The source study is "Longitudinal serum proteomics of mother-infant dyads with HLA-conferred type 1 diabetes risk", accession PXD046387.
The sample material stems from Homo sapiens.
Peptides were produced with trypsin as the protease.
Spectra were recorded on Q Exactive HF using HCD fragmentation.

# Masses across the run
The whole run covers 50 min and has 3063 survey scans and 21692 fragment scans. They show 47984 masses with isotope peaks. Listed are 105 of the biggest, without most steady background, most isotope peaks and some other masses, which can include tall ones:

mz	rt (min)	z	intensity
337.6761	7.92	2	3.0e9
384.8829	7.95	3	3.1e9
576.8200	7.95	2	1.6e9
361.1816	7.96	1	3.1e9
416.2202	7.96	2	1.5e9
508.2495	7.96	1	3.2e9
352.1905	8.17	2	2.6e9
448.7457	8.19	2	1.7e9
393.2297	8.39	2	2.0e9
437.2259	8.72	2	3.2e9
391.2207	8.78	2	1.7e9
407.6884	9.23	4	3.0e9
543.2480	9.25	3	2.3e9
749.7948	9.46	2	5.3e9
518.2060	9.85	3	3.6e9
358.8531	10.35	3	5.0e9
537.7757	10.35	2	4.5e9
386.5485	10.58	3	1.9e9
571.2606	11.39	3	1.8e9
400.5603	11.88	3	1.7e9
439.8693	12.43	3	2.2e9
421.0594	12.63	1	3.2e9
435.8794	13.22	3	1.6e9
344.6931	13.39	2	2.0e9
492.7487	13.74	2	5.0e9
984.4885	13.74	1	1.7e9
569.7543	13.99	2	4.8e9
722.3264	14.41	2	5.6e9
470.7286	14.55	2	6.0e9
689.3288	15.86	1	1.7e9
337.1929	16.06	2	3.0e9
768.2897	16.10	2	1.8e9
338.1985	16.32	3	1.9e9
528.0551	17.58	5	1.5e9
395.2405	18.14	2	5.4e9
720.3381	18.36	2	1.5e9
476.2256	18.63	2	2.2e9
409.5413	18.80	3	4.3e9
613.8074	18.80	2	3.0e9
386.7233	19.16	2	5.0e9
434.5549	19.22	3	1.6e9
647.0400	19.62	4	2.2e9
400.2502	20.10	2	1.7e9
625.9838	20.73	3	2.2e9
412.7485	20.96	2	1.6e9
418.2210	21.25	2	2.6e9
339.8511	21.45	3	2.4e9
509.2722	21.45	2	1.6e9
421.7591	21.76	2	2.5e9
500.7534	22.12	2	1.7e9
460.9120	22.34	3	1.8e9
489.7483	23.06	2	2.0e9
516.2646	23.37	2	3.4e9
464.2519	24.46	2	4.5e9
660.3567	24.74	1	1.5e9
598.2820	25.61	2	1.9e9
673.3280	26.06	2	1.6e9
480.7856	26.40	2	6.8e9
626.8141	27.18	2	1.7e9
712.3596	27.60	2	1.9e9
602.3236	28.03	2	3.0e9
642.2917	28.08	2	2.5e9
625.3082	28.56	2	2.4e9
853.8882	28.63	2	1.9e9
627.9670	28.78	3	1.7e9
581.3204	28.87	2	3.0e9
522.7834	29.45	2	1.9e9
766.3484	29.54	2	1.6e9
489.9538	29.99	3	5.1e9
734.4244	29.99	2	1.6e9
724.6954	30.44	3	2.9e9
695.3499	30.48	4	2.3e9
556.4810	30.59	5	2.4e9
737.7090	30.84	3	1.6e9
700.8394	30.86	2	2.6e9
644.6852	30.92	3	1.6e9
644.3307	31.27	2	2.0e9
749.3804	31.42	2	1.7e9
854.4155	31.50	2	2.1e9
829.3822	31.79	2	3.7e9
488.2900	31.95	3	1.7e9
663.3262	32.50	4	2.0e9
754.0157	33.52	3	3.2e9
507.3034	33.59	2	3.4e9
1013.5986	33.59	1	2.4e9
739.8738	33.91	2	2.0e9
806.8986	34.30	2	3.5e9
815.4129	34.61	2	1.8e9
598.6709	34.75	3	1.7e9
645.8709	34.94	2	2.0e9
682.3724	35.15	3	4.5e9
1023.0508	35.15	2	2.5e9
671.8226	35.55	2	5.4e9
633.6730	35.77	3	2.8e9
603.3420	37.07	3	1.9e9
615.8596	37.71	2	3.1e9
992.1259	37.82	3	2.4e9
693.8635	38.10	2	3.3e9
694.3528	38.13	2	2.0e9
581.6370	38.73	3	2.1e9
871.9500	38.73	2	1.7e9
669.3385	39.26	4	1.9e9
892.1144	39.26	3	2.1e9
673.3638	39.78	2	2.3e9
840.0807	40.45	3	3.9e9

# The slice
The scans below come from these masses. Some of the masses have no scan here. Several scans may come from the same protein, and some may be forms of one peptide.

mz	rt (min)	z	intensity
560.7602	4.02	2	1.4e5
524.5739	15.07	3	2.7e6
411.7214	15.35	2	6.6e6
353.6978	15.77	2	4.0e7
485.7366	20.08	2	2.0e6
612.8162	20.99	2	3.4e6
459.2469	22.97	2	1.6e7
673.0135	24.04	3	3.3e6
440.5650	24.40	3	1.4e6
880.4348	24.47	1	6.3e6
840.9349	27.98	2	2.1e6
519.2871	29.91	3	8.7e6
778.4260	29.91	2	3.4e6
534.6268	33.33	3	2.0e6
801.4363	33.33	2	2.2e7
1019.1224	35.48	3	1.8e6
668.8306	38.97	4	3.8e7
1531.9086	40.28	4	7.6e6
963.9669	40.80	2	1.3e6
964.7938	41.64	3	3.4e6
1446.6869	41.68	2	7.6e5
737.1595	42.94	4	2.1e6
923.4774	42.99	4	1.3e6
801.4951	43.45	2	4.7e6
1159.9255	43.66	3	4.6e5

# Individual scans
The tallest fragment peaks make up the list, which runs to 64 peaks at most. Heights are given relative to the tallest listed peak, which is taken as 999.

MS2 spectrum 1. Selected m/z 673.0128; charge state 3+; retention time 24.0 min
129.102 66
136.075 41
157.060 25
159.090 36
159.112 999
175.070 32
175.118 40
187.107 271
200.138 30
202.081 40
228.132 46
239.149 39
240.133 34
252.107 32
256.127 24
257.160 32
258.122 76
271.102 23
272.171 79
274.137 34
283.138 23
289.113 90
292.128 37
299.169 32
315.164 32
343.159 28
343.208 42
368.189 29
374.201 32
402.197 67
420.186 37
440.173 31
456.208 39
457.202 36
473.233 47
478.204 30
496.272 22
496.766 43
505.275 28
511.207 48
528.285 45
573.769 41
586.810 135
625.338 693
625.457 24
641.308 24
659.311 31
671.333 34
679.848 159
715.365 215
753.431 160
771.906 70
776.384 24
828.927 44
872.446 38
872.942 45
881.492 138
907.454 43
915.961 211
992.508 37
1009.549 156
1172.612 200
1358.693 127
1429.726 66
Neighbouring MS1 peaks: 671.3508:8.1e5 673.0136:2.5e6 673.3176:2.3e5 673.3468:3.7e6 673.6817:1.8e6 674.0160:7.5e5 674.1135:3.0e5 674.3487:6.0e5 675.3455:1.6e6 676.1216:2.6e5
What it could be:
  SVSSNLAWYQQKPGQAPR: 0.99
Protein: Immunoglobulin kappa variable 3D-15 (IGKV3D-15, A0A087WSY6) (or a close relative)
Identified fragments:
129.102 66 ?
136.075 41 Imm-Y
157.060 25 int SS-H2O
159.090 36 Imm-W
159.112 999 a2
175.070 32 int SS
175.118 40 y1
187.107 271 b2
200.138 30 int NL-CO
202.081 40 int SN
228.132 46 int NL
239.149 39 ?
240.133 34 ?
252.107 32 ?
256.127 24 b3-H2O
257.160 32 int QK
258.122 76 int AW
271.102 23 int SSN-H2O
272.171 79 y2
274.137 34 b3
283.138 23 int PGQ
289.113 90 int SSN
292.128 37 int YQ
299.169 32 int NLA
315.164 32 int SNL
343.159 28 b4-H2O
343.208 42 y3
368.189 29 ?
374.201 32 ?
402.197 67 int SSNL
420.186 37 int YQQ
440.173 31 ?
456.208 39 ?
457.202 36 b5-H2O
473.233 47 ?
478.204 30 int WYQ
496.272 22 ?
496.766 43 y9-NH3^2+
505.275 28 y9^2+
511.207 48 ?
528.285 45 y5
573.769 41 ?
586.810 135 y10^2+
625.338 693 y6
625.457 24 ?
641.308 24 ?
659.311 31 ?
671.333 34 y11-NH3^2+
679.848 159 y11^2+
715.365 215 y12^2+
753.431 160 y7
771.906 70 y13^2+
776.384 24 ?
828.927 44 y14^2+
872.446 38 y15^2+
872.942 45 y15^2+ M+1
881.492 138 y8
907.454 43 y16-NH3^2+
915.961 211 y16^2+
992.508 37 ?
1009.549 156 y9
1172.612 200 y10
1358.693 127 y11
1429.726 66 y12

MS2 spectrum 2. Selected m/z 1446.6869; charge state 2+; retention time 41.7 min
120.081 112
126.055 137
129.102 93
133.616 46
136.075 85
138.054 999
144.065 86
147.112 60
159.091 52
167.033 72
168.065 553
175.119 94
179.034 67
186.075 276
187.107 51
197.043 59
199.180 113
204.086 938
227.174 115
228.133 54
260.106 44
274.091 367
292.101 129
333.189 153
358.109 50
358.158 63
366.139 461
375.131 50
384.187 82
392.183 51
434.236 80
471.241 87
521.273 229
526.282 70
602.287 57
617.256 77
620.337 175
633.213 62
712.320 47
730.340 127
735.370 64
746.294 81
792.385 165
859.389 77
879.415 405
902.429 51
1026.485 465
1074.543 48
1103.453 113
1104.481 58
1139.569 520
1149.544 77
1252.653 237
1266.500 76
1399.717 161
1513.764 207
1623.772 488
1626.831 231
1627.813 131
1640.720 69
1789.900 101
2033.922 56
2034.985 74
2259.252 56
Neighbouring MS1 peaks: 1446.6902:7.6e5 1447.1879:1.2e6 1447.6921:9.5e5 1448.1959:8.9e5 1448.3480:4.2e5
What it could be:
  ILEDMQEEDYLNFILFSGDVSTWK: 0.99
Protein: Inter-alpha-trypsin inhibitor heavy chain H3 (ITIH3, Q06033)
Identified fragments:
120.081 112 Imm-F
126.055 137 ?
129.102 93 y1-H2O
133.616 46 ?
136.075 85 Imm-Y
138.054 999 ?
144.065 86 ?
147.112 60 y1
159.091 52 Imm-W
167.033 72 ?
168.065 553 ?
175.119 94 ?
179.034 67 ?
186.075 276 ?
187.107 51 int VS
197.043 59 ?
199.180 113 a2
204.086 938 ?
227.174 115 b2
228.133 54 int LN
260.106 44 int MQ
274.091 367 ?
292.101 129 ?
333.189 153 y2
358.109 50 ?
358.158 63 int LED
366.139 461 ?
375.131 50 int DMQ
384.187 82 ?
392.183 51 int DYL
434.236 80 y3
471.241 87 b4
521.273 229 y4
526.282 70 ?
602.287 57 b5
617.256 77 ?
620.337 175 y5
633.213 62 ?
712.320 47 b6-H2O
730.340 127 b6
735.370 64 y6
746.294 81 ?
792.385 165 y7
859.389 77 b7
879.415 405 y8
902.429 51 ?
1026.485 465 y9
1074.543 48 ?
1103.453 113 b9
1104.481 58 ?
1139.569 520 y10
1149.544 77 ?
1252.653 237 y11
1266.500 76 b10
1399.717 161 y12
1513.764 207 y13
1623.772 488 ?
1626.831 231 y14
1627.813 131 ?
1640.720 69 b13
1789.900 101 y15
2033.922 56 ?
2034.985 74 ?
2259.252 56 ?

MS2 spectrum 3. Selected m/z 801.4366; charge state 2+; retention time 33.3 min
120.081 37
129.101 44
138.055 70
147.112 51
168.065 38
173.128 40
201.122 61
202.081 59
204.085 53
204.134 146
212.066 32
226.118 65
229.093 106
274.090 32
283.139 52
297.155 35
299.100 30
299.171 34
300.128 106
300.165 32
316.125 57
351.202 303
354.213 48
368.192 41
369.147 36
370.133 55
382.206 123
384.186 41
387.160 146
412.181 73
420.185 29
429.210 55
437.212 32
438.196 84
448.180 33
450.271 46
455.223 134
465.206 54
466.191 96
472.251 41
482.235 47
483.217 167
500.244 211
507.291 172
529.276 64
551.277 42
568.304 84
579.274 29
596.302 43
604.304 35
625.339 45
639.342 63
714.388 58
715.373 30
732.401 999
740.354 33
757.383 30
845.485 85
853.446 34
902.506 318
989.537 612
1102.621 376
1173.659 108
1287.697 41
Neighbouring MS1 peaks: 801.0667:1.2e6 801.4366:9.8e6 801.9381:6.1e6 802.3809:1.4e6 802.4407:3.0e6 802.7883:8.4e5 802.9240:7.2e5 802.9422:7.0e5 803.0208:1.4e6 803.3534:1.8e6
What it could be:
  LSNNALSGLPQGVFGK: 0.99
Protein: Carboxypeptidase N subunit 2 (CPN2, P22792)
Identified fragments:
120.081 37 Imm-F
129.101 44 y1-H2O
138.055 70 ?
147.112 51 y1
168.065 38 ?
173.128 40 a2
201.122 61 b2
202.081 59 int SN
204.085 53 ?
204.134 146 y2
212.066 32 ?
226.118 65 int PQ
229.093 106 int NN
274.090 32 ?
283.139 52 int PQG
297.155 35 b3-H2O
299.100 30 ?
299.171 34 int NAL
300.128 106 int NNA
300.165 32 ?
316.125 57 int SNN
351.202 303 y3
354.213 48 ?
368.192 41 ?
369.147 36 ?
370.133 55 ?
382.206 123 int PQGV
384.186 41 ?
387.160 146 int SNNA
412.181 73 b4-NH3
420.185 29 ?
429.210 55 b4
437.212 32 ?
438.196 84 ?
448.180 33 ?
450.271 46 y4
455.223 134 ?
465.206 54 ?
466.191 96 ?
472.251 41 a5
482.235 47 b5-H2O
483.217 167 b5-NH3
500.244 211 b5
507.291 172 y5
529.276 64 int PQGVF
551.277 42 ?
568.304 84 ?
579.274 29 ?
596.302 43 b6-NH3
604.304 35 ?
625.339 45 ?
639.342 63 ?
714.388 58 ?
715.373 30 y7-NH3
732.401 999 y7
740.354 33 b8-NH3
757.383 30 b8
845.485 85 y8
853.446 34 b9-NH3
902.506 318 y9
989.537 612 y10
1102.621 376 y11
1173.659 108 y12
1287.697 41 y13

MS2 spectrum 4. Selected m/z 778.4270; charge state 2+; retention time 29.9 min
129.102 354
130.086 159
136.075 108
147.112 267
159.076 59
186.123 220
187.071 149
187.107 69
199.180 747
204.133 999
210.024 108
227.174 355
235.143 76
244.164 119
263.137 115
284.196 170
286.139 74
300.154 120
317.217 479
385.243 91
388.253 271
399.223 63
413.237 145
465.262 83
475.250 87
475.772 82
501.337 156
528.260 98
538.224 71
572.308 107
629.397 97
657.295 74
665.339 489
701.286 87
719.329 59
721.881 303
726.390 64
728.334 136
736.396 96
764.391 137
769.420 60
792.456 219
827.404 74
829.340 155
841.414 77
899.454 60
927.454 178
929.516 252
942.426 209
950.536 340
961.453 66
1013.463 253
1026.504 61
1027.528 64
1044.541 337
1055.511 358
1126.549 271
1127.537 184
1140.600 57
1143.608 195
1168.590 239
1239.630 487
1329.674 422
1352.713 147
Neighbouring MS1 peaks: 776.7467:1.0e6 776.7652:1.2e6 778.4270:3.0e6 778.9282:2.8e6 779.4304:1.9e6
What it could be:
  LLGEVDHYQLALGK: 0.99
Protein: Ficolin-3 (FCN3, O75636)
Identified fragments:
129.102 354 y1-H2O
130.086 159 y1-NH3
136.075 108 Imm-Y
147.112 267 y1
159.076 59 int GE-CO
186.123 220 y2-H2O
187.071 149 int GE
187.107 69 y2-NH3
199.180 747 a2
204.133 999 y2
210.024 108 ?
227.174 355 b2
235.143 76 ?
244.164 119 ?
263.137 115 ?
284.196 170 b3
286.139 74 int GEV
300.154 120 int LGE
317.217 479 y3
385.243 91 a4
388.253 271 y4
399.223 63 int LGEV
413.237 145 b4
465.262 83 y8^2+
475.250 87 ?
475.772 82 ?
501.337 156 y5
528.260 98 b9^2+
538.224 71 ?
572.308 107 y10^2+
629.397 97 y6
657.295 74 ?
665.339 489 y12^2+
701.286 87 ?
719.329 59 ?
721.881 303 y13^2+
726.390 64 ?
728.334 136 ?
736.396 96 a7
764.391 137 b7
769.420 60 prec-H2O^2+
792.456 219 y7
827.404 74 ?
829.340 155 ?
841.414 77 ?
899.454 60 a8
927.454 178 b8
929.516 252 y8
942.426 209 ?
950.536 340 ?
961.453 66 ?
1013.463 253 ?
1026.504 61 ?
1027.528 64 ?
1044.541 337 y9
1055.511 358 b9
1126.549 271 ?
1127.537 184 ?
1140.600 57 a10
1143.608 195 y10
1168.590 239 b10
1239.630 487 b11
1329.674 422 y12
1352.713 147 b12

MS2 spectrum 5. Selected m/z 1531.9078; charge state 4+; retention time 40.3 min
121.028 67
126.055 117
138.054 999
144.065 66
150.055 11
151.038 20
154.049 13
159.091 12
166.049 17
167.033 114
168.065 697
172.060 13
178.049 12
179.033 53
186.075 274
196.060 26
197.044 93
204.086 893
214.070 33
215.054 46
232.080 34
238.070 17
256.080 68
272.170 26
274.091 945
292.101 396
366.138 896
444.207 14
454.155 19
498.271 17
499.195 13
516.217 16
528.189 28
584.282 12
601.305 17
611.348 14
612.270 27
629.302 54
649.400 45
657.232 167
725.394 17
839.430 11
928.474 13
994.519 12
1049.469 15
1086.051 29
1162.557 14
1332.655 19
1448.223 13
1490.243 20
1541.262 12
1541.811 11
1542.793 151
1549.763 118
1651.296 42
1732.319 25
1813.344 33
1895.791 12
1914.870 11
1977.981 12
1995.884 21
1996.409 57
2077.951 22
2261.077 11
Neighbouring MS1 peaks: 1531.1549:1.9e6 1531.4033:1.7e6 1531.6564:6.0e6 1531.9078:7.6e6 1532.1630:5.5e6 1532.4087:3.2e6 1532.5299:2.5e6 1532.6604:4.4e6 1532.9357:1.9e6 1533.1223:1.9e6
What it could be: none found

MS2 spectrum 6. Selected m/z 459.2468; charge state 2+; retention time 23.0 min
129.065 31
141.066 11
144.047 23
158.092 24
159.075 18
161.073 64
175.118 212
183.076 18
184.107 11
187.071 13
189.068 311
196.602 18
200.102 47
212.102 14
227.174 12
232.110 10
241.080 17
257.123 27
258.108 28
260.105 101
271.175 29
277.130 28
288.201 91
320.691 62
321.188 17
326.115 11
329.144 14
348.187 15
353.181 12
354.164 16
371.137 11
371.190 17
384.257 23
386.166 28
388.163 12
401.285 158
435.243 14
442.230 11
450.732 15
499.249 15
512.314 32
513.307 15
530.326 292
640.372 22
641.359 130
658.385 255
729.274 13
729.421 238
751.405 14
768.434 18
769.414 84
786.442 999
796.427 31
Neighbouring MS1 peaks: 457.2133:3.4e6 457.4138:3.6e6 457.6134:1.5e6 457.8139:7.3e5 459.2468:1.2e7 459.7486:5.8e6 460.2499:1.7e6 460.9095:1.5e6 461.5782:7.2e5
What it could be:
  QMLQEIR: 0.35
  QEAGMLLR: 0.15
  MAGLQELR: 0.10
  EQLQMLR: 0.05
  other: 0.35
The evidence is split between these peptides.
Identified fragments, assuming the first:
129.065 31 ?
141.066 11 ?
144.047 23 ?
158.092 24 y1-NH3
159.075 18 ?
161.073 64 ?
175.118 212 y1
183.076 18 ?
184.107 11 ?
187.071 13 ?
189.068 311 ?
196.602 18 ?
200.102 47 ?
212.102 14 ?
227.174 12 ?
232.110 10 a2
241.080 17 ?
257.123 27 ?
258.108 28 ?
260.105 101 b2
271.175 29 y2-NH3
277.130 28 ?
288.201 91 y2
320.691 62 y5-H2O^2+
321.188 17 y5-NH3^2+
326.115 11 ?
329.144 14 ?
348.187 15 ?
353.181 12 int LQE-H2O
354.164 16 ?
371.137 11 ?
371.190 17 int LQE
384.257 23 ?
386.166 28 ?
388.163 12 ?
401.285 158 ?
435.243 14 ?
442.230 11 ?
450.732 15 prec-NH3^2+
499.249 15 ?
512.314 32 ?
513.307 15 ?
530.326 292 ?
640.372 22 y5-H2O
641.359 130 y5-NH3
658.385 255 y5
729.274 13 ?
729.421 238 ?
751.405 14 ?
768.434 18 ?
769.414 84 ?
786.442 999 ?
796.427 31 ?

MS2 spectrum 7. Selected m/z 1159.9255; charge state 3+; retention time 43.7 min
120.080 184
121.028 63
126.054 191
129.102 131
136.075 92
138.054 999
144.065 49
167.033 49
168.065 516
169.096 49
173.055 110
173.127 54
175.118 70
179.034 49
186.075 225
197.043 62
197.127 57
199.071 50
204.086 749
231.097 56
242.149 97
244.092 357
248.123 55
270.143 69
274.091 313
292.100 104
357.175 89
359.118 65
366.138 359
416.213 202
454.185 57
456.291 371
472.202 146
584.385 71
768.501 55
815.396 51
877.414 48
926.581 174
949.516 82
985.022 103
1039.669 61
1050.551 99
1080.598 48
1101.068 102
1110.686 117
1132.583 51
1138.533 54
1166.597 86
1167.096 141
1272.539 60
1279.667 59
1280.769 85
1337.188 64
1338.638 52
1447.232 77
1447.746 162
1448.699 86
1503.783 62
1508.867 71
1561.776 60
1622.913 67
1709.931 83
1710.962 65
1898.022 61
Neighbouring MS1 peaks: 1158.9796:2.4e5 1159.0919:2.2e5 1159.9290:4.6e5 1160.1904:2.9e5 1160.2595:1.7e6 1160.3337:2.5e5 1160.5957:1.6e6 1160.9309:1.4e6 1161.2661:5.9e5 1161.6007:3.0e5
What it could be:
  DGAIDLGYDLLMTMAGMSGGPMGLAISAALKPALR: 0.99
Protein: Apolipoprotein F (APOF, Q13790)
Identified fragments:
120.080 184 ?
121.028 63 ?
126.054 191 ?
129.102 131 ?
136.075 92 Imm-Y
138.054 999 ?
144.065 49 ?
167.033 49 ?
168.065 516 ?
169.096 49 ?
173.055 110 b2
173.127 54 ?
175.118 70 y1
179.034 49 ?
186.075 225 ?
197.043 62 ?
197.127 57 ?
199.071 50 ?
204.086 749 ?
231.097 56 ?
242.149 97 int GAI
244.092 357 b3
248.123 55 ?
270.143 69 ?
274.091 313 ?
292.100 104 ?
357.175 89 b4
359.118 65 ?
366.138 359 ?
416.213 202 ?
454.185 57 b5-H2O
456.291 371 y4
472.202 146 b5
584.385 71 y5
768.501 55 y7
815.396 51 ?
877.414 48 ?
926.581 174 y9
949.516 82 y20^2+
985.022 103 y21^2+
1039.669 61 y10
1050.551 99 y22^2+
1080.598 48 ?
1101.068 102 y23^2+
1110.686 117 y11
1132.583 51 ?
1138.533 54 ?
1166.597 86 y24^2+
1167.096 141 y24^2+ M+1
1272.539 60 ?
1279.667 59 y26^2+
1280.769 85 ?
1337.188 64 y27^2+
1338.638 52 ?
1447.232 77 y29^2+
1447.746 162 ?
1448.699 86 ?
1503.783 62 y30^2+
1508.867 71 y15
1561.776 60 ?
1622.913 67 y17
1709.931 83 ?
1710.962 65 ?
1898.022 61 y20

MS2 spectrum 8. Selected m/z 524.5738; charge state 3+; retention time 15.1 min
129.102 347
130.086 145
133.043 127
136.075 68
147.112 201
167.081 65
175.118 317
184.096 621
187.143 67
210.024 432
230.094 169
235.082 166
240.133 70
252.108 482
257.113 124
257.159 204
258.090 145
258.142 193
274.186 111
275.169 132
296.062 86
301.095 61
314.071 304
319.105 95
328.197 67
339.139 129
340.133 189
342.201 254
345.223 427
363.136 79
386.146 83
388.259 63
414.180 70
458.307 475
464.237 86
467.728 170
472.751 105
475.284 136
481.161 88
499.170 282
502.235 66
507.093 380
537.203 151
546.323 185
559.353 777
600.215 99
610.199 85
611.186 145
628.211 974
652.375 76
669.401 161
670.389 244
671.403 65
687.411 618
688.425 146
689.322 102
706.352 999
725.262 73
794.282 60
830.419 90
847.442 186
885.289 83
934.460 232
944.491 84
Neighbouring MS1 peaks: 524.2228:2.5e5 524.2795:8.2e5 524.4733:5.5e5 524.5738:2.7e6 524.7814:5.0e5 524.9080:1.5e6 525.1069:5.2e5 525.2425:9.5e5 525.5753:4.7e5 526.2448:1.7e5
What it could be:
  NHSC(+57.02)EPC(+57.02)QTLAVR: 0.99
Protein: Coagulation factor XII (F12, P00748)
Identified fragments:
129.102 347 ?
130.086 145 ?
133.043 127 Imm-C(cam)
136.075 68 ?
147.112 201 ?
167.081 65 ?
175.118 317 y1
184.096 621 ?
187.143 67 ?
210.024 432 ?
230.094 169 int PC(+57.02)-CO
235.082 166 b2-NH3
240.133 70 ?
252.108 482 b2
257.113 124 ?
257.159 204 y2-NH3
258.090 145 int PC(+57.02)
258.142 193 ?
274.186 111 y2
275.169 132 ?
296.062 86 ?
301.095 61 ?
314.071 304 ?
319.105 95 ?
328.197 67 y3-NH3
339.139 129 b3
340.133 189 ?
342.201 254 ?
345.223 427 y3
363.136 79 b6^2+
386.146 83 int PC(+57.02)Q
388.259 63 ?
414.180 70 ?
458.307 475 y4
464.237 86 y8-NH3^2+
467.728 170 ?
472.751 105 y8^2+
475.284 136 ?
481.161 88 b4-H2O
499.170 282 b4
502.235 66 ?
507.093 380 ?
537.203 151 ?
546.323 185 ?
559.353 777 y5
600.215 99 a5
610.199 85 b5-H2O
611.186 145 b5-NH3
628.211 974 b5
652.375 76 ?
669.401 161 y6-H2O
670.389 244 y6-NH3
671.403 65 ?
687.411 618 y6
688.425 146 ?
689.322 102 ?
706.352 999 ?
725.262 73 b6
794.282 60 ?
830.419 90 y7-NH3
847.442 186 y7
885.289 83 b7
934.460 232 ?
944.491 84 y8

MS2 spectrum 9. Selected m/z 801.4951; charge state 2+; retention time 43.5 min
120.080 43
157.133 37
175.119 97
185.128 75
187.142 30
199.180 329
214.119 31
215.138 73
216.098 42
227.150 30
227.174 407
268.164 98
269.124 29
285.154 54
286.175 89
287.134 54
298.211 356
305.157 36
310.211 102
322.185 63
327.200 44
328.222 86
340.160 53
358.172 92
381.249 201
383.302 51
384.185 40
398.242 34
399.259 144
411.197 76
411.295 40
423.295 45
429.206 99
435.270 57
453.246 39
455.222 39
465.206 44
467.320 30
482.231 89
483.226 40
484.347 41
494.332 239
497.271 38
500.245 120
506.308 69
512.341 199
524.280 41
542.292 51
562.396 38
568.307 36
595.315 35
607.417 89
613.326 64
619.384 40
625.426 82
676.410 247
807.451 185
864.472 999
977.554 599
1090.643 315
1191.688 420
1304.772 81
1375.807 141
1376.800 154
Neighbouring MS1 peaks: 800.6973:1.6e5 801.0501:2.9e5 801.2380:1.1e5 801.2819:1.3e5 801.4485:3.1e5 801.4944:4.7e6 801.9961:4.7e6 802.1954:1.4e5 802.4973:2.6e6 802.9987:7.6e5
What it could be:
  LIALTLLGMGLALFR: 0.99
Protein: Serum paraoxonase/arylesterase 1 (PON1, P27169)
Identified fragments:
120.080 43 Imm-F
157.133 37 int IA-CO
175.119 97 y1
185.128 75 int IA
187.142 30 int LT-CO
199.180 329 a2
214.119 31 ?
215.138 73 int LT
216.098 42 ?
227.150 30 ?
227.174 407 b2
268.164 98 int ALT-H2O
269.124 29 ?
285.154 54 ?
286.175 89 int ALT
287.134 54 ?
298.211 356 b3
305.157 36 y2-NH3
310.211 102 int LTL-H2O
322.185 63 y2
327.200 44 ?
328.222 86 int LTL
340.160 53 ?
358.172 92 ?
381.249 201 ?
383.302 51 a4
384.185 40 ?
398.242 34 ?
399.259 144 int IALT
411.197 76 ?
411.295 40 b4
423.295 45 ?
429.206 99 ?
435.270 57 y3
453.246 39 ?
455.222 39 ?
465.206 44 ?
467.320 30 ?
482.231 89 ?
483.226 40 ?
484.347 41 a5
494.332 239 b5-H2O
497.271 38 ?
500.245 120 ?
506.308 69 y4
512.341 199 b5
524.280 41 ?
542.292 51 ?
562.396 38 ?
568.307 36 ?
595.315 35 ?
607.417 89 b6-H2O
613.326 64 ?
619.384 40 y5
625.426 82 b6
676.410 247 y6
807.451 185 y7
864.472 999 y8
977.554 599 y9
1090.643 315 y10
1191.688 420 y11
1304.772 81 y12
1375.807 141 y13
1376.800 154 y13 M+1

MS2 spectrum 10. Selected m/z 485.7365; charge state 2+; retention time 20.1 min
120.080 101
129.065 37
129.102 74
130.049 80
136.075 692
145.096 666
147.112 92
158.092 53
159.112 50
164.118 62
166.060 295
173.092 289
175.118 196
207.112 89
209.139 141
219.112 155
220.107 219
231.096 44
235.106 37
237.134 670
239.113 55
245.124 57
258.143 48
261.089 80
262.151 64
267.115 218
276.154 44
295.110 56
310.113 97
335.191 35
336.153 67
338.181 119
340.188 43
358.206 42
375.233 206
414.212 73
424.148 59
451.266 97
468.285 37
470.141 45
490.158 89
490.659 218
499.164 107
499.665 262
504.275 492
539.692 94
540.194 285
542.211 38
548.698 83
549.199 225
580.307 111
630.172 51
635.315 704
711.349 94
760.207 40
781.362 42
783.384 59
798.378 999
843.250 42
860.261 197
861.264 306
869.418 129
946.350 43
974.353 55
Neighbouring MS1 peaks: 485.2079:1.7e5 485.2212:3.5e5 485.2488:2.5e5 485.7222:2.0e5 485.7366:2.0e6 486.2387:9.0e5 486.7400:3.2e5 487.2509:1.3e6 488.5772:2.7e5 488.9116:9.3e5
What it could be:
  TAYMELSR: 0.99
Protein: Immunoglobulin heavy variable 1-2 (IGHV1-2, P23083)
Identified fragments:
120.080 101 ?
129.065 37 ?
129.102 74 ?
130.049 80 ?
136.075 692 Imm-Y
145.096 666 a2
147.112 92 ?
158.092 53 y1-NH3
159.112 50 ?
164.118 62 ?
166.060 295 ?
173.092 289 b2
175.118 196 y1
207.112 89 int AY-CO
209.139 141 ?
219.112 155 ?
220.107 219 ?
231.096 44 ?
235.106 37 int AY
237.134 670 ?
239.113 55 ?
245.124 57 y2-NH3
258.143 48 ?
261.089 80 int ME
262.151 64 y2
267.115 218 int YM-CO
276.154 44 ?
295.110 56 int YM
310.113 97 ?
335.191 35 ?
336.153 67 b3
338.181 119 ?
340.188 43 ?
358.206 42 y3-NH3
375.233 206 y3
414.212 73 ?
424.148 59 ?
451.266 97 ?
468.285 37 ?
470.141 45 ?
490.158 89 ?
490.659 218 ?
499.164 107 ?
499.665 262 ?
504.275 492 y4
539.692 94 ?
540.194 285 ?
542.211 38 ?
548.698 83 ?
549.199 225 ?
580.307 111 ?
630.172 51 ?
635.315 704 y5
711.349 94 ?
760.207 40 ?
781.362 42 ?
783.384 59 ?
798.378 999 y6
843.250 42 ?
860.261 197 ?
861.264 306 ?
869.418 129 y7
946.350 43 ?
974.353 55 ?

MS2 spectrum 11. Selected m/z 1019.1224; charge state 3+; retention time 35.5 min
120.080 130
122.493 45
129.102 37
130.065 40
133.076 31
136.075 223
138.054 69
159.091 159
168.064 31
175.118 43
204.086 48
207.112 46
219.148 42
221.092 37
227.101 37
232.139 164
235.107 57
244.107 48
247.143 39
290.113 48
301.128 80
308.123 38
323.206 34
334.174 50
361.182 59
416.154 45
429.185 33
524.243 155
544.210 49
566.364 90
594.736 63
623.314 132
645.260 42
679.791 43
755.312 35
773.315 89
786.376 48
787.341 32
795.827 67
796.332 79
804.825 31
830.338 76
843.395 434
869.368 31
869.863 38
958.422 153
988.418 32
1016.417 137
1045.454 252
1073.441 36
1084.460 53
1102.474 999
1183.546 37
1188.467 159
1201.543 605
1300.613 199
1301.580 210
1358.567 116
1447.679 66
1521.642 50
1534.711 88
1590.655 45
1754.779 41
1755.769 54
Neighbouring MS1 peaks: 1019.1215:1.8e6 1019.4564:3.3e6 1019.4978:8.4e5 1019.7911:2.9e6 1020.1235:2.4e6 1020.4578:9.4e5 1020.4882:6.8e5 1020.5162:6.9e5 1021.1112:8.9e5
What it could be:
  YHQDTQGWGDIGYSFVVGSDGYVYEGR: 0.99
Protein: N-acetylmuramoyl-L-alanine amidase (PGLYRP2, Q96PD5)
Identified fragments:
120.080 130 Imm-F
122.493 45 ?
129.102 37 ?
130.065 40 ?
133.076 31 ?
136.075 223 Imm-Y
138.054 69 ?
159.091 159 Imm-W
168.064 31 ?
175.118 43 y1
204.086 48 ?
207.112 46 int SF-CO
219.148 42 int FV-CO
221.092 37 int GY
227.101 37 ?
232.139 164 y2
235.107 57 int SF
244.107 48 int GW
247.143 39 int FV
290.113 48 int GYS-H2O
301.128 80 b2
308.123 38 int GYS
323.206 34 ?
334.174 50 int IGY
361.182 59 y3
416.154 45 int GWGD
429.185 33 b3
524.243 155 y4
544.210 49 b4
566.364 90 ?
594.736 63 b10^2+
623.314 132 y5
645.260 42 b5
679.791 43 b12^2+
755.312 35 b6-H2O
773.315 89 b6
786.376 48 y6
787.341 32 ?
795.827 67 b14-H2O^2+
796.332 79 b14-H2O^2+ M+1
804.825 31 ?
830.338 76 b7
843.395 434 y7
869.368 31 b15-H2O^2+
869.863 38 b15-NH3^2+
958.422 153 y8
988.418 32 a8
1016.417 137 b8
1045.454 252 y9
1073.441 36 b9
1084.460 53 y10-H2O
1102.474 999 y10
1183.546 37 ?
1188.467 159 b10
1201.543 605 y11
1300.613 199 y12
1301.580 210 ?
1358.567 116 b12
1447.679 66 y13
1521.642 50 b13
1534.711 88 y14
1590.655 45 b14-H2O
1754.779 41 y16
1755.769 54 y16 M+1

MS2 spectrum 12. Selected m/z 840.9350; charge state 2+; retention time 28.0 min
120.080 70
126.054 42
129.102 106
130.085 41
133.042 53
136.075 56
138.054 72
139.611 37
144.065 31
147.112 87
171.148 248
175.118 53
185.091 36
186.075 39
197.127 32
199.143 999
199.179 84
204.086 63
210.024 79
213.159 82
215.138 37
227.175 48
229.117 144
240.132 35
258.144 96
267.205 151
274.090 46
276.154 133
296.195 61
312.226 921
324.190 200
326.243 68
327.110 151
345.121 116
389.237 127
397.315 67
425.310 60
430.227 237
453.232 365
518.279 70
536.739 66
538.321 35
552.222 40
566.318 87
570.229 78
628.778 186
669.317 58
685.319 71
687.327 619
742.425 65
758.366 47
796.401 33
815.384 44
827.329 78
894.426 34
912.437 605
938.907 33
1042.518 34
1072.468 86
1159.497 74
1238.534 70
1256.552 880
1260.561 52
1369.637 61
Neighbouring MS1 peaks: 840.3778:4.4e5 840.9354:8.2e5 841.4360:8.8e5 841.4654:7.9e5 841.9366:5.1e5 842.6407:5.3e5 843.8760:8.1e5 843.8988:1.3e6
What it could be:
  VVLLPSC(+57.02)PGAP(+15.99)GSPGEK: 0.70
  other: 0.30
Protein: Ficolin-3 (FCN3, O75636), if the peptide is right
Identified fragments:
120.080 70 ?
126.054 42 ?
129.102 106 y1-H2O
130.085 41 y1-NH3
133.042 53 Imm-C(cam)
136.075 56 ?
138.054 72 ?
139.611 37 ?
144.065 31 ?
147.112 87 y1
171.148 248 a2
175.118 53 ?
185.091 36 int PS
186.075 39 ?
197.127 32 ?
199.143 999 b2
199.179 84 int LL-CO
204.086 63 ?
210.024 79 ?
213.159 82 int VL
215.138 37 ?
227.175 48 int LL
229.117 144 ?
240.132 35 ?
258.144 96 y2-H2O
267.205 151 ?
274.090 46 ?
276.154 133 y2
296.195 61 ?
312.226 921 b3
324.190 200 ?
326.243 68 int VLL
327.110 151 int PSC(+57.02)-H2O
345.121 116 int PSC(+57.02)
389.237 127 ?
397.315 67 a4
425.310 60 b4
430.227 237 y4
453.232 365 ?
518.279 70 ?
536.739 66 y11^2+
538.321 35 ?
552.222 40 ?
566.318 87 ?
570.229 78 int PSC(+57.02)PGA
628.778 186 y13^2+
669.317 58 y7-H2O
685.319 71 y14^2+
687.327 619 y7
742.425 65 ?
758.366 47 y8
796.401 33 ?
815.384 44 y9
827.329 78 ?
894.426 34 y10-H2O
912.437 605 y10
938.907 33 ?
1042.518 34 ?
1072.468 86 y11
1159.497 74 y12
1238.534 70 y13-H2O
1256.552 880 y13
1260.561 52 ?
1369.637 61 y14

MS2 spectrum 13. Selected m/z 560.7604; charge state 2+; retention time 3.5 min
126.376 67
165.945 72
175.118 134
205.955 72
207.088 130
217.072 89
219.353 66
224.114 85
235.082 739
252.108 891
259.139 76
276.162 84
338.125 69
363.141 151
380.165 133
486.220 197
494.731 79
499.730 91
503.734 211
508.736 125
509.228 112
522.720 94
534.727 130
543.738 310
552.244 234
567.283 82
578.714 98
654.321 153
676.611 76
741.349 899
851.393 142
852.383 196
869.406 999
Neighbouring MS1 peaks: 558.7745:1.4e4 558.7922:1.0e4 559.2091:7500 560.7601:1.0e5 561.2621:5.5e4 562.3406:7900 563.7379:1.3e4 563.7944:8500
What it could be:
  NHQSSYQTR: 0.99
Protein: Serum paraoxonase/arylesterase 1 (PON1, P27169)
Identified fragments:
126.376 67 ?
165.945 72 ?
175.118 134 y1
205.955 72 ?
207.088 130 ?
217.072 89 ?
219.353 66 ?
224.114 85 a2
235.082 739 b2-NH3
252.108 891 b2
259.139 76 y2-NH3
276.162 84 y2
338.125 69 ?
363.141 151 b3-NH3
380.165 133 b3
486.220 197 ?
494.731 79 y8-H2O^2+
499.730 91 ?
503.734 211 y8^2+
508.736 125 ?
509.228 112 ?
522.720 94 ?
534.727 130 ?
543.738 310 ?
552.244 234 prec-NH3^2+
567.283 82 y4
578.714 98 ?
654.321 153 y5
676.611 76 ?
741.349 899 y6
851.393 142 y7-H2O
852.383 196 y7-NH3
869.406 999 y7

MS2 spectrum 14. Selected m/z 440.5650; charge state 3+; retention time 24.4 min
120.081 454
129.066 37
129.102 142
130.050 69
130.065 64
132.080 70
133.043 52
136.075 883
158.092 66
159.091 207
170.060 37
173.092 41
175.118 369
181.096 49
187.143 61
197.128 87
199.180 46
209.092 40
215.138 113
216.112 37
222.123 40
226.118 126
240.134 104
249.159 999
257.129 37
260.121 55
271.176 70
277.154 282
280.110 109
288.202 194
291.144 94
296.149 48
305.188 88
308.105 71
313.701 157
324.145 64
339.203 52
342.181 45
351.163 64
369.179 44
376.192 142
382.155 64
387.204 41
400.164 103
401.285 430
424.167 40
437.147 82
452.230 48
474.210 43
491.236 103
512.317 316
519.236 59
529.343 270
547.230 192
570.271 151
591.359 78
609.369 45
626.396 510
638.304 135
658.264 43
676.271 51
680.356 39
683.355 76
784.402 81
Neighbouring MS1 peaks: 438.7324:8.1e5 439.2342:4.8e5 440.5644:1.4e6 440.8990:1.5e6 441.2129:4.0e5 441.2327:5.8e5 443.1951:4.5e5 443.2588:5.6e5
What it could be:
  EKC(+57.02)FEPQLLR: 0.99
Protein: Coagulation factor XII (F12, P00748)
Identified fragments:
120.081 454 Imm-F
129.066 37 ?
129.102 142 ?
130.050 69 ?
130.065 64 ?
132.080 70 ?
133.043 52 Imm-C(cam)
136.075 883 ?
158.092 66 y1-NH3
159.091 207 ?
170.060 37 ?
173.092 41 ?
175.118 369 y1
181.096 49 ?
187.143 61 ?
197.128 87 ?
199.180 46 ?
209.092 40 ?
215.138 113 ?
216.112 37 ?
222.123 40 ?
226.118 126 ?
240.134 104 b2-H2O
249.159 999 ?
257.129 37 ?
260.121 55 ?
271.176 70 y2-NH3
277.154 282 ?
280.110 109 ?
288.202 194 y2
291.144 94 ?
296.149 48 ?
305.188 88 y5-NH3^2+
308.105 71 ?
313.701 157 y5^2+
324.145 64 ?
339.203 52 int PQL
342.181 45 ?
351.163 64 ?
369.179 44 ?
376.192 142 ?
382.155 64 ?
387.204 41 ?
400.164 103 b3-H2O
401.285 430 y3
424.167 40 ?
437.147 82 int C(+57.02)FE
452.230 48 ?
474.210 43 ?
491.236 103 ?
512.317 316 y4-NH3
519.236 59 ?
529.343 270 y4
547.230 192 b4-H2O
570.271 151 ?
591.359 78 ?
609.369 45 y5-NH3
626.396 510 y5
638.304 135 ?
658.264 43 ?
676.271 51 b5-H2O
680.356 39 ?
683.355 76 ?
784.402 81 ?

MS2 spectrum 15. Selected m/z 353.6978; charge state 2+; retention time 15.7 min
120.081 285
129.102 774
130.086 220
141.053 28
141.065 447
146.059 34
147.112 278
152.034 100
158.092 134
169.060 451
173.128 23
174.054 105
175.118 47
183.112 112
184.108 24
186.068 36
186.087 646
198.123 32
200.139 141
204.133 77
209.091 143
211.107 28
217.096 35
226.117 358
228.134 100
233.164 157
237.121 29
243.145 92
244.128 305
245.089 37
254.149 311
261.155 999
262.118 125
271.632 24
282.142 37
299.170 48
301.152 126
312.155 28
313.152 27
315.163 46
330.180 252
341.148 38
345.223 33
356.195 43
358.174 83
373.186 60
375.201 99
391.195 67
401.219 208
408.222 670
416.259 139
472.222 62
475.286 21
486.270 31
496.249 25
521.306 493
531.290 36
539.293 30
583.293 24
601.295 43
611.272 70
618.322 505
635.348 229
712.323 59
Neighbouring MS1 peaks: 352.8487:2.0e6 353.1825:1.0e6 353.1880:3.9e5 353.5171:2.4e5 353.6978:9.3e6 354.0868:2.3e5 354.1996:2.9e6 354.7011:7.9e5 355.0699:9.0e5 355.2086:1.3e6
What it could be:
  NAIGGKF: 0.45
  other: 0.55
Protein: Inter-alpha-trypsin inhibitor heavy chain H3 (ITIH3, Q06033), if the peptide is right
Identified fragments:
120.081 285 Imm-F
129.102 774 ?
130.086 220 ?
141.053 28 ?
141.065 447 ?
146.059 34 ?
147.112 278 ?
152.034 100 ?
158.092 134 a2
169.060 451 b2-NH3
173.128 23 ?
174.054 105 ?
175.118 47 ?
183.112 112 ?
184.108 24 ?
186.068 36 ?
186.087 646 b2
198.123 32 ?
200.139 141 ?
204.133 77 ?
209.091 143 ?
211.107 28 ?
217.096 35 ?
226.117 358 ?
228.134 100 int IGG
233.164 157 ?
237.121 29 ?
243.145 92 int GGK
244.128 305 ?
245.089 37 ?
254.149 311 ?
261.155 999 y5^2+
262.118 125 ?
271.632 24 ?
282.142 37 b3-NH3
299.170 48 b3
301.152 126 ?
312.155 28 ?
313.152 27 ?
315.163 46 ?
330.180 252 ?
341.148 38 ?
345.223 33 ?
356.195 43 b4
358.174 83 ?
373.186 60 ?
375.201 99 ?
391.195 67 y4-NH3
401.219 208 ?
408.222 670 y4
416.259 139 ?
472.222 62 ?
475.286 21 ?
486.270 31 ?
496.249 25 ?
521.306 493 y5
531.290 36 ?
539.293 30 ?
583.293 24 ?
601.295 43 ?
611.272 70 ?
618.322 505 ?
635.348 229 ?
712.323 59 ?

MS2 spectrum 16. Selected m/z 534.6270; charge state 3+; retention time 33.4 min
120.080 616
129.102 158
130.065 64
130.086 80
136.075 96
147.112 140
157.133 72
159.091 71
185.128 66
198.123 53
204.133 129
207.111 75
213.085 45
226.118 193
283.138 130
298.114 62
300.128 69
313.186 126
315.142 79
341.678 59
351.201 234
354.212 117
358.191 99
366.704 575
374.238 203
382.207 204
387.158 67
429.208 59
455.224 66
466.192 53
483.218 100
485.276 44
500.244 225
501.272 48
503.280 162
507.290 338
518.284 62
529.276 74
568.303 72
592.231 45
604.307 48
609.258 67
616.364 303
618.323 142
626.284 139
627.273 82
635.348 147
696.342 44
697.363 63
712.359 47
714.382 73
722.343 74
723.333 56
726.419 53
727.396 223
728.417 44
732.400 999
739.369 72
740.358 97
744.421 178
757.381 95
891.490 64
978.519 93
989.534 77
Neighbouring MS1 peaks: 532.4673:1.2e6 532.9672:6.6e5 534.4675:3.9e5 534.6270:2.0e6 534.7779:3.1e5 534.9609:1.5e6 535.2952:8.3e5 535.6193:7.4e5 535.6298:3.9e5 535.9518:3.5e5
Same neutral mass as scan 3, at another charge and at about the same time. Shared peaks include that scan's b5, b8, y1, y2, y3, y5, y7 and y10.
What it could be:
  LSNNALSGLPQGVFGK: 0.99
Protein: Carboxypeptidase N subunit 2 (CPN2, P22792)
Identified fragments:
120.080 616 Imm-F
129.102 158 y1-H2O
130.065 64 ?
130.086 80 y1-NH3
136.075 96 ?
147.112 140 y1
157.133 72 int AL-CO
159.091 71 ?
185.128 66 int AL
198.123 53 int PQ-CO
204.133 129 y2
207.111 75 ?
213.085 45 ?
226.118 193 int PQ
283.138 130 int PQG
298.114 62 ?
300.128 69 int NNA
313.186 126 ?
315.142 79 ?
341.678 59 ?
351.201 234 y3
354.212 117 ?
358.191 99 y7-NH3^2+
366.704 575 y7^2+
374.238 203 ?
382.207 204 int PQGV
387.158 67 int SNNA
429.208 59 b4
455.224 66 ?
466.192 53 ?
483.218 100 b5-NH3
485.276 44 ?
500.244 225 b5
501.272 48 ?
503.280 162 ?
507.290 338 y5
518.284 62 ?
529.276 74 int PQGVF
568.303 72 ?
592.231 45 ?
604.307 48 ?
609.258 67 ?
616.364 303 ?
618.323 142 y6-NH3
626.284 139 ?
627.273 82 ?
635.348 147 y6
696.342 44 ?
697.363 63 ?
712.359 47 ?
714.382 73 ?
722.343 74 ?
723.333 56 ?
726.419 53 ?
727.396 223 ?
728.417 44 ?
732.400 999 y7
739.369 72 b8-H2O
740.358 97 b8-NH3
744.421 178 ?
757.381 95 b8
891.490 64 ?
978.519 93 ?
989.534 77 y10

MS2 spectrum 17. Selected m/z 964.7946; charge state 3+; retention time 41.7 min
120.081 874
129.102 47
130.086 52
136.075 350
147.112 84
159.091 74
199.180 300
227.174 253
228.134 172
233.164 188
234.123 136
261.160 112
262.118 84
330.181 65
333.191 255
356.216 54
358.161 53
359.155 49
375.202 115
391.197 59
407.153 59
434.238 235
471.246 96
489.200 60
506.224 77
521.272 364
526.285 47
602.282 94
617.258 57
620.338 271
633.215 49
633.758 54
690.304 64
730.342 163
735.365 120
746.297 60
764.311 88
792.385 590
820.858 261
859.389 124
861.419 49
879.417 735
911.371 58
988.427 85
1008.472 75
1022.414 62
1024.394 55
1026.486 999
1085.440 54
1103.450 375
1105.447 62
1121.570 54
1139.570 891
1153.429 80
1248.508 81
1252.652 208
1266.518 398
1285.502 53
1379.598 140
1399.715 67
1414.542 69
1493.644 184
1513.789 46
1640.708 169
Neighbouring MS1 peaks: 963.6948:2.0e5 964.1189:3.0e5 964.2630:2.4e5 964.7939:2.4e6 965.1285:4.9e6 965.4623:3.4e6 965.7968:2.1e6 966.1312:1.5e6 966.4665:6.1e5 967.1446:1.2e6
Same neutral mass as scan 2, in a different charge state and at about the same time. Recurring here: that scan's y5, y6, y7, y8, y9, y10, y11 and y12.
What it could be:
  ILEDMQEEDYLNFILFSGDVSTWK: 0.99
Protein: Inter-alpha-trypsin inhibitor heavy chain H3 (ITIH3, Q06033)
Identified fragments:
120.081 874 Imm-F
129.102 47 y1-H2O
130.086 52 y1-NH3
136.075 350 Imm-Y
147.112 84 y1
159.091 74 Imm-W
199.180 300 a2
227.174 253 b2
228.134 172 int LN
233.164 188 int FI-CO
234.123 136 int NF-CO
261.160 112 int FI
262.118 84 int NF
330.181 65 ?
333.191 255 y2
356.216 54 b3
358.161 53 int LED
359.155 49 int SGDV
375.202 115 int LNF
391.197 59 int YLN
407.153 59 int FSGD
434.238 235 y3
471.246 96 b4
489.200 60 int LEDM
506.224 77 int DYLN
521.272 364 y4
526.285 47 ?
602.282 94 b5
617.258 57 ?
620.338 271 y5
633.215 49 ?
633.758 54 ?
690.304 64 ?
730.342 163 b6
735.365 120 y6
746.297 60 ?
764.311 88 ?
792.385 590 y7
820.858 261 ?
859.389 124 b7
861.419 49 ?
879.417 735 y8
911.371 58 ?
988.427 85 b8
1008.472 75 y9-H2O
1022.414 62 ?
1024.394 55 ?
1026.486 999 y9
1085.440 54 b9-H2O
1103.450 375 b9
1105.447 62 ?
1121.570 54 ?
1139.570 891 y10
1153.429 80 ?
1248.508 81 b10-H2O
1252.652 208 y11
1266.518 398 b10
1285.502 53 ?
1379.598 140 b11
1399.715 67 y12
1414.542 69 ?
1493.644 184 b12
1513.789 46 ?
1640.708 169 b13

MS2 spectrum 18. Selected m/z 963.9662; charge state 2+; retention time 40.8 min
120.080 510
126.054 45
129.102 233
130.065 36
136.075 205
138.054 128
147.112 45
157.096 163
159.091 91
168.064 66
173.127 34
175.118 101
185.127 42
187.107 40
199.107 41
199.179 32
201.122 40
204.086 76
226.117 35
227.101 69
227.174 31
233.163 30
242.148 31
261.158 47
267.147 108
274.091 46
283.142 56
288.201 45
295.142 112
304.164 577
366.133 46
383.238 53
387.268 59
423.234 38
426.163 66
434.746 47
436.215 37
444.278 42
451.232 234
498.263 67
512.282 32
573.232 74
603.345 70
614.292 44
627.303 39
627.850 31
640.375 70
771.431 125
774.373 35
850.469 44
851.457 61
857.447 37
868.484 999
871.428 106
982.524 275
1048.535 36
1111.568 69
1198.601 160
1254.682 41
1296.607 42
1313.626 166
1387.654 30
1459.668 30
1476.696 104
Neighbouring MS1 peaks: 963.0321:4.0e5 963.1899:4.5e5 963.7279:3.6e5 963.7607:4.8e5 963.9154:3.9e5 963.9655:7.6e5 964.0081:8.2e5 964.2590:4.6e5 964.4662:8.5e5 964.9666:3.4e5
What it could be:
  (+43.01)-IFFYDSENPPASEVLR: 0.90
Protein: Serum paraoxonase/arylesterase 1 (PON1, P27169)
Identified fragments:
120.080 510 Imm-F
126.054 45 ?
129.102 233 a1
130.065 36 ?
136.075 205 Imm-Y
138.054 128 ?
147.112 45 ?
157.096 163 b1
159.091 91 ?
168.064 66 ?
173.127 34 ?
175.118 101 y1
185.127 42 ?
187.107 40 ?
199.107 41 ?
199.179 32 ?
201.122 40 ?
204.086 76 ?
226.117 35 ?
227.101 69 ?
227.174 31 ?
233.163 30 ?
242.148 31 ?
261.158 47 ?
267.147 108 int FF-CO
274.091 46 ?
283.142 56 ?
288.201 45 y2
295.142 112 int FF
304.164 577 b2
366.133 46 ?
383.238 53 ?
387.268 59 y3
423.234 38 a3
426.163 66 int FYD
434.746 47 y8^2+
436.215 37 ?
444.278 42 ?
451.232 234 b3
498.263 67 ?
512.282 32 ?
573.232 74 int FFYD
603.345 70 y5
614.292 44 b4
627.303 39 ?
627.850 31 ?
640.375 70 ?
771.431 125 y7
774.373 35 ?
850.469 44 y8-H2O
851.457 61 y8-NH3
857.447 37 ?
868.484 999 y8
871.428 106 ?
982.524 275 y9
1048.535 36 ?
1111.568 69 y10
1198.601 160 y11
1254.682 41 ?
1296.607 42 y12-NH3
1313.626 166 y12
1387.654 30 ?
1459.668 30 y13-NH3
1476.696 104 y13

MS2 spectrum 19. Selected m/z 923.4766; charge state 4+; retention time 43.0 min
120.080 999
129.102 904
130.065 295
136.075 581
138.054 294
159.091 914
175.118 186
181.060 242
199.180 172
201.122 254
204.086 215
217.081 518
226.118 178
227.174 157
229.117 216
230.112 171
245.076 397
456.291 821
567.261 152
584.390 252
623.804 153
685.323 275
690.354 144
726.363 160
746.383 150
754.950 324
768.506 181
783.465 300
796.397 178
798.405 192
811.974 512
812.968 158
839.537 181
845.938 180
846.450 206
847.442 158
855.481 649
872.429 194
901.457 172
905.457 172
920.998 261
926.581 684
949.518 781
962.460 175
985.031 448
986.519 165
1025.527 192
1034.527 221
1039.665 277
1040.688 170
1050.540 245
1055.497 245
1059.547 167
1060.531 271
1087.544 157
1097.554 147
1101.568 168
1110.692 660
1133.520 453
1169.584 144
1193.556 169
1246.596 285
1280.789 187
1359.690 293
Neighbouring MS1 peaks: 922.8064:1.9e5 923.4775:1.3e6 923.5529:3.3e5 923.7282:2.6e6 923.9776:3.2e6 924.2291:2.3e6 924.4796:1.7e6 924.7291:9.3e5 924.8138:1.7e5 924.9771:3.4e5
Relative to scan 7, this peptide measures about 213.12 Da heavier. Recurring here: that scan's y5, y7, y9, y10, y11, y20^2+, y21^2+ and y22^2+. Moved by the same mass: that scan's b5 to 685.32 (b7 here).
What it could be:
  GRDGAIDLGYDLLMTMAGMSGGPMGLAISAALKPALR: 0.99
Protein: Apolipoprotein F (APOF, Q13790)
Identified fragments:
120.080 999 ?
129.102 904 ?
130.065 295 ?
136.075 581 Imm-Y
138.054 294 ?
159.091 914 ?
175.118 186 y1
181.060 242 ?
199.180 172 int LL-CO
201.122 254 int IS
204.086 215 ?
217.081 518 ?
226.118 178 ?
227.174 157 int LL
229.117 216 int ID
230.112 171 int SAA
245.076 397 ?
456.291 821 y4
567.261 152 b11^2+
584.390 252 y5
623.804 153 b12^2+
685.323 275 b7
690.354 144 ?
726.363 160 ?
746.383 150 ?
754.950 324 y15^2+
768.506 181 y7
783.465 300 y16^2+
796.397 178 b15^2+
798.405 192 b8
811.974 512 y17^2+
812.968 158 ?
839.537 181 y8
845.938 180 ?
846.450 206 ?
847.442 158 ?
855.481 649 y18^2+
872.429 194 ?
901.457 172 ?
905.457 172 ?
920.998 261 y19^2+
926.581 684 y9
949.518 781 y20^2+
962.460 175 ?
985.031 448 y21^2+
986.519 165 ?
1025.527 192 ?
1034.527 221 ?
1039.665 277 y10
1040.688 170 ?
1050.540 245 y22^2+
1055.497 245 ?
1059.547 167 ?
1060.531 271 ?
1087.544 157 ?
1097.554 147 ?
1101.568 168 ?
1110.692 660 y11
1133.520 453 b11
1169.584 144 ?
1193.556 169 ?
1246.596 285 b12
1280.789 187 y13
1359.690 293 b13

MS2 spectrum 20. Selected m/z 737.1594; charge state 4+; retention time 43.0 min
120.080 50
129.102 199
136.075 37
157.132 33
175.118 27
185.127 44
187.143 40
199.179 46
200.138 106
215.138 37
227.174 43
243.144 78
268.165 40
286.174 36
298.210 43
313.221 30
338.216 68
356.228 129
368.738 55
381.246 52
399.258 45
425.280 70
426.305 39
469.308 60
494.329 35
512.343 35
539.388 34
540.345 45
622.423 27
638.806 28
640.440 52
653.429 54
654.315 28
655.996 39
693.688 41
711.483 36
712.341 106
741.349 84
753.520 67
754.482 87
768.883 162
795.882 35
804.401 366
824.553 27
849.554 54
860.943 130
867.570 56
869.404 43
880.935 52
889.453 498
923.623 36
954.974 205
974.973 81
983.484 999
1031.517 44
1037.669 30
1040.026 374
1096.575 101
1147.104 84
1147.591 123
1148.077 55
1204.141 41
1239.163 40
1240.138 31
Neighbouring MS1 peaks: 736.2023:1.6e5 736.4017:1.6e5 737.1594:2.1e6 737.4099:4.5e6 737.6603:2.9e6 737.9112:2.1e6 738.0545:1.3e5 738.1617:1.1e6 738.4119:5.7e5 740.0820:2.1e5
Compared with scan 13, the neutral mass is about 1825.10 Da heavier. The peaks in common include that scan's y1, y5, y6 and y7.
What it could be:
  (+43.01)-AKLIALTLLGMGLALFRNHQSSYQTR: 0.75
  AK(+43.01)LIALTLLGMGLALFRNHQSSYQTR: 0.10
  other: 0.15
The site of the modification is ambiguous.
Protein: Serum paraoxonase/arylesterase 1 (PON1, P27169)
Identified fragments, assuming the first:
120.080 50 Imm-F
129.102 199 ?
136.075 37 Imm-Y
157.132 33 int IA-CO
175.118 27 y1
185.127 44 int IA
187.143 40 int LT-CO
199.179 46 int LI-CO
200.138 106 ?
215.138 37 int LT
227.174 43 int LI
243.144 78 b2
268.165 40 int ALT-H2O
286.174 36 int ALT
298.210 43 int LIA
313.221 30 ?
338.216 68 b3-H2O
356.228 129 b3
368.738 55 b7-H2O^2+
381.246 52 ?
399.258 45 int IALT
425.280 70 b8-H2O^2+
426.305 39 int KLIA
469.308 60 b4
494.329 35 ?
512.343 35 ?
539.388 34 ?
540.345 45 b5
622.423 27 ?
638.806 28 y10^2+
640.440 52 ?
653.429 54 b6
654.315 28 y5
655.996 39 y17^3+
693.688 41 y18^3+
711.483 36 ?
712.341 106 y11^2+
741.349 84 y6
753.520 67 ?
754.482 87 b7
768.883 162 y12^2+
795.882 35 y13-NH3^2+
804.401 366 y13^2+
824.553 27 ?
849.554 54 b8-H2O
860.943 130 y14^2+
867.570 56 b8
869.404 43 y7
880.935 52 y15-NH3^2+
889.453 498 y15^2+
923.623 36 ?
954.974 205 y16^2+
974.973 81 y17-NH3^2+
983.484 999 y17^2+
1031.517 44 y18-NH3^2+
1037.669 30 b10
1040.026 374 y18^2+
1096.575 101 y19^2+
1147.104 84 y20^2+
1147.591 123 ?
1148.077 55 ?
1204.141 41 ?
1239.163 40 y22^2+
1240.138 31 ?

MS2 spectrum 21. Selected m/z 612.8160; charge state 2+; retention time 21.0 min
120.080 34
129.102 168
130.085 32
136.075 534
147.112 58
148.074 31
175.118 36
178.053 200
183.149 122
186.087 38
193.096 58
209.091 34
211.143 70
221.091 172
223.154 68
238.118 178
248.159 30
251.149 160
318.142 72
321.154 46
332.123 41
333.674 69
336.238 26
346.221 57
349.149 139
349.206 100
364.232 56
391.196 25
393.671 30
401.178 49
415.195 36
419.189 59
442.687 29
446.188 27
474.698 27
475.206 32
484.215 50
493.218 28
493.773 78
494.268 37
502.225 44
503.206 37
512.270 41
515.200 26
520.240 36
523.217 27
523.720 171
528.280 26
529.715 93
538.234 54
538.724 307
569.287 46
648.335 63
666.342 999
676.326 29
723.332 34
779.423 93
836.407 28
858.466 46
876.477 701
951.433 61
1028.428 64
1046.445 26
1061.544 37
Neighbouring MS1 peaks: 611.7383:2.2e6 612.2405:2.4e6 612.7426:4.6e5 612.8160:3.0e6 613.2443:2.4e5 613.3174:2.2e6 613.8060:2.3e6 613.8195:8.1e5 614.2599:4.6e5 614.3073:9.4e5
What it could be:
  YGQPLPGYTTK: 0.99
Protein: Insulin-like growth factor-binding protein 3 (IGFBP3, P17936)
Identified fragments:
120.080 34 ?
129.102 168 y1-H2O
130.085 32 y1-NH3
136.075 534 Imm-Y
147.112 58 y1
148.074 31 ?
175.118 36 ?
178.053 200 ?
183.149 122 int PL-CO
186.087 38 int GQ
193.096 58 a2
209.091 34 ?
211.143 70 int PL
221.091 172 b2
223.154 68 ?
238.118 178 ?
248.159 30 y2
251.149 160 ?
318.142 72 int PGY
321.154 46 a3
332.123 41 b3-NH3
333.674 69 y6^2+
336.238 26 ?
346.221 57 ?
349.149 139 b3
349.206 100 y3
364.232 56 ?
391.196 25 ?
393.671 30 ?
401.178 49 ?
415.195 36 ?
419.189 59 int PGYT
442.687 29 ?
446.188 27 ?
474.698 27 ?
475.206 32 ?
484.215 50 ?
493.218 28 ?
493.773 78 ?
494.268 37 ?
502.225 44 ?
503.206 37 ?
512.270 41 y4
515.200 26 ?
520.240 36 int PGYTT
523.217 27 ?
523.720 171 ?
528.280 26 int PLPGY
529.715 93 ?
538.234 54 ?
538.724 307 ?
569.287 46 y5
648.335 63 y6-H2O
666.342 999 y6
676.326 29 ?
723.332 34 ?
779.423 93 y7
836.407 28 ?
858.466 46 y8-H2O
876.477 701 y8
951.433 61 ?
1028.428 64 ?
1046.445 26 ?
1061.544 37 ?

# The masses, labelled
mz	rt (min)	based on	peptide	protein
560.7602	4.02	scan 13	NHQSSYQTR	PON1
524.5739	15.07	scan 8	NHSC(+57.02)EPC(+57.02)QTLAVR	F12
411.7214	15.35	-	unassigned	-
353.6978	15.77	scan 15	NAIGGKF (only a guess)	ITIH3, if the peptide is right
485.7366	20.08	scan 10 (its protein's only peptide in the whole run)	TAYMELSR	IGHV1-2 (rests on one peptide)
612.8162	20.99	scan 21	YGQPLPGYTTK	IGFBP3
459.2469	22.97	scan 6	QMLQEIR (only a guess)	-
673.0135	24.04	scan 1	SVSSNLAWYQQKPGQAPR	IGKV3D-15 (or a close relative)
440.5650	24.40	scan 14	EKC(+57.02)FEPQLLR	F12
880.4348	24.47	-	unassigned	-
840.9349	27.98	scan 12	VVLLPSC(+57.02)PGAP(+15.99)GSPGEK (uncertain)	FCN3, if the peptide is right
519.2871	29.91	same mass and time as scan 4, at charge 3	LLGEVDHYQLALGK	FCN3
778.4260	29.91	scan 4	LLGEVDHYQLALGK	FCN3
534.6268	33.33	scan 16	LSNNALSGLPQGVFGK	CPN2
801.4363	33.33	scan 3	LSNNALSGLPQGVFGK	CPN2
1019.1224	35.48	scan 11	YHQDTQGWGDIGYSFVVGSDGYVYEGR	PGLYRP2
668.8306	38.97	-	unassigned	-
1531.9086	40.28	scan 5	unassigned	-
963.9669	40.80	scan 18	(+43.01)-IFFYDSENPPASEVLR	PON1
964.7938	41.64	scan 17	ILEDMQEEDYLNFILFSGDVSTWK	ITIH3
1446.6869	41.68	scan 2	ILEDMQEEDYLNFILFSGDVSTWK	ITIH3
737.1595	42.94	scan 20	(+43.01)-AKLIALTLLGMGLALFRNHQSSYQTR (site uncertain)	PON1
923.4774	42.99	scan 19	GRDGAIDLGYDLLMTMAGMSGGPMGLAISAALKPALR	APOF
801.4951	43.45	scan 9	LIALTLLGMGLALFR	PON1
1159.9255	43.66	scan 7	DGAIDLGYDLLMTMAGMSGGPMGLAISAALKPALR	APOF

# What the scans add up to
- Scans 7 and 19: 2 peptides of Apolipoprotein F (APOF, Q13790). These scans cover residues 214-250 of its 326 residues.
- Scans 8 and 14: 2 peptides of Coagulation factor XII (F12, P00748). These scans cover residues 133-142 and 433-445 of its 615 residues.
- Scans 9, 13, 18 and 20: 4 peptides of Serum paraoxonase/arylesterase 1 (PON1, P27169). These scans cover residues 2-27 and 291-306 of its 355 residues.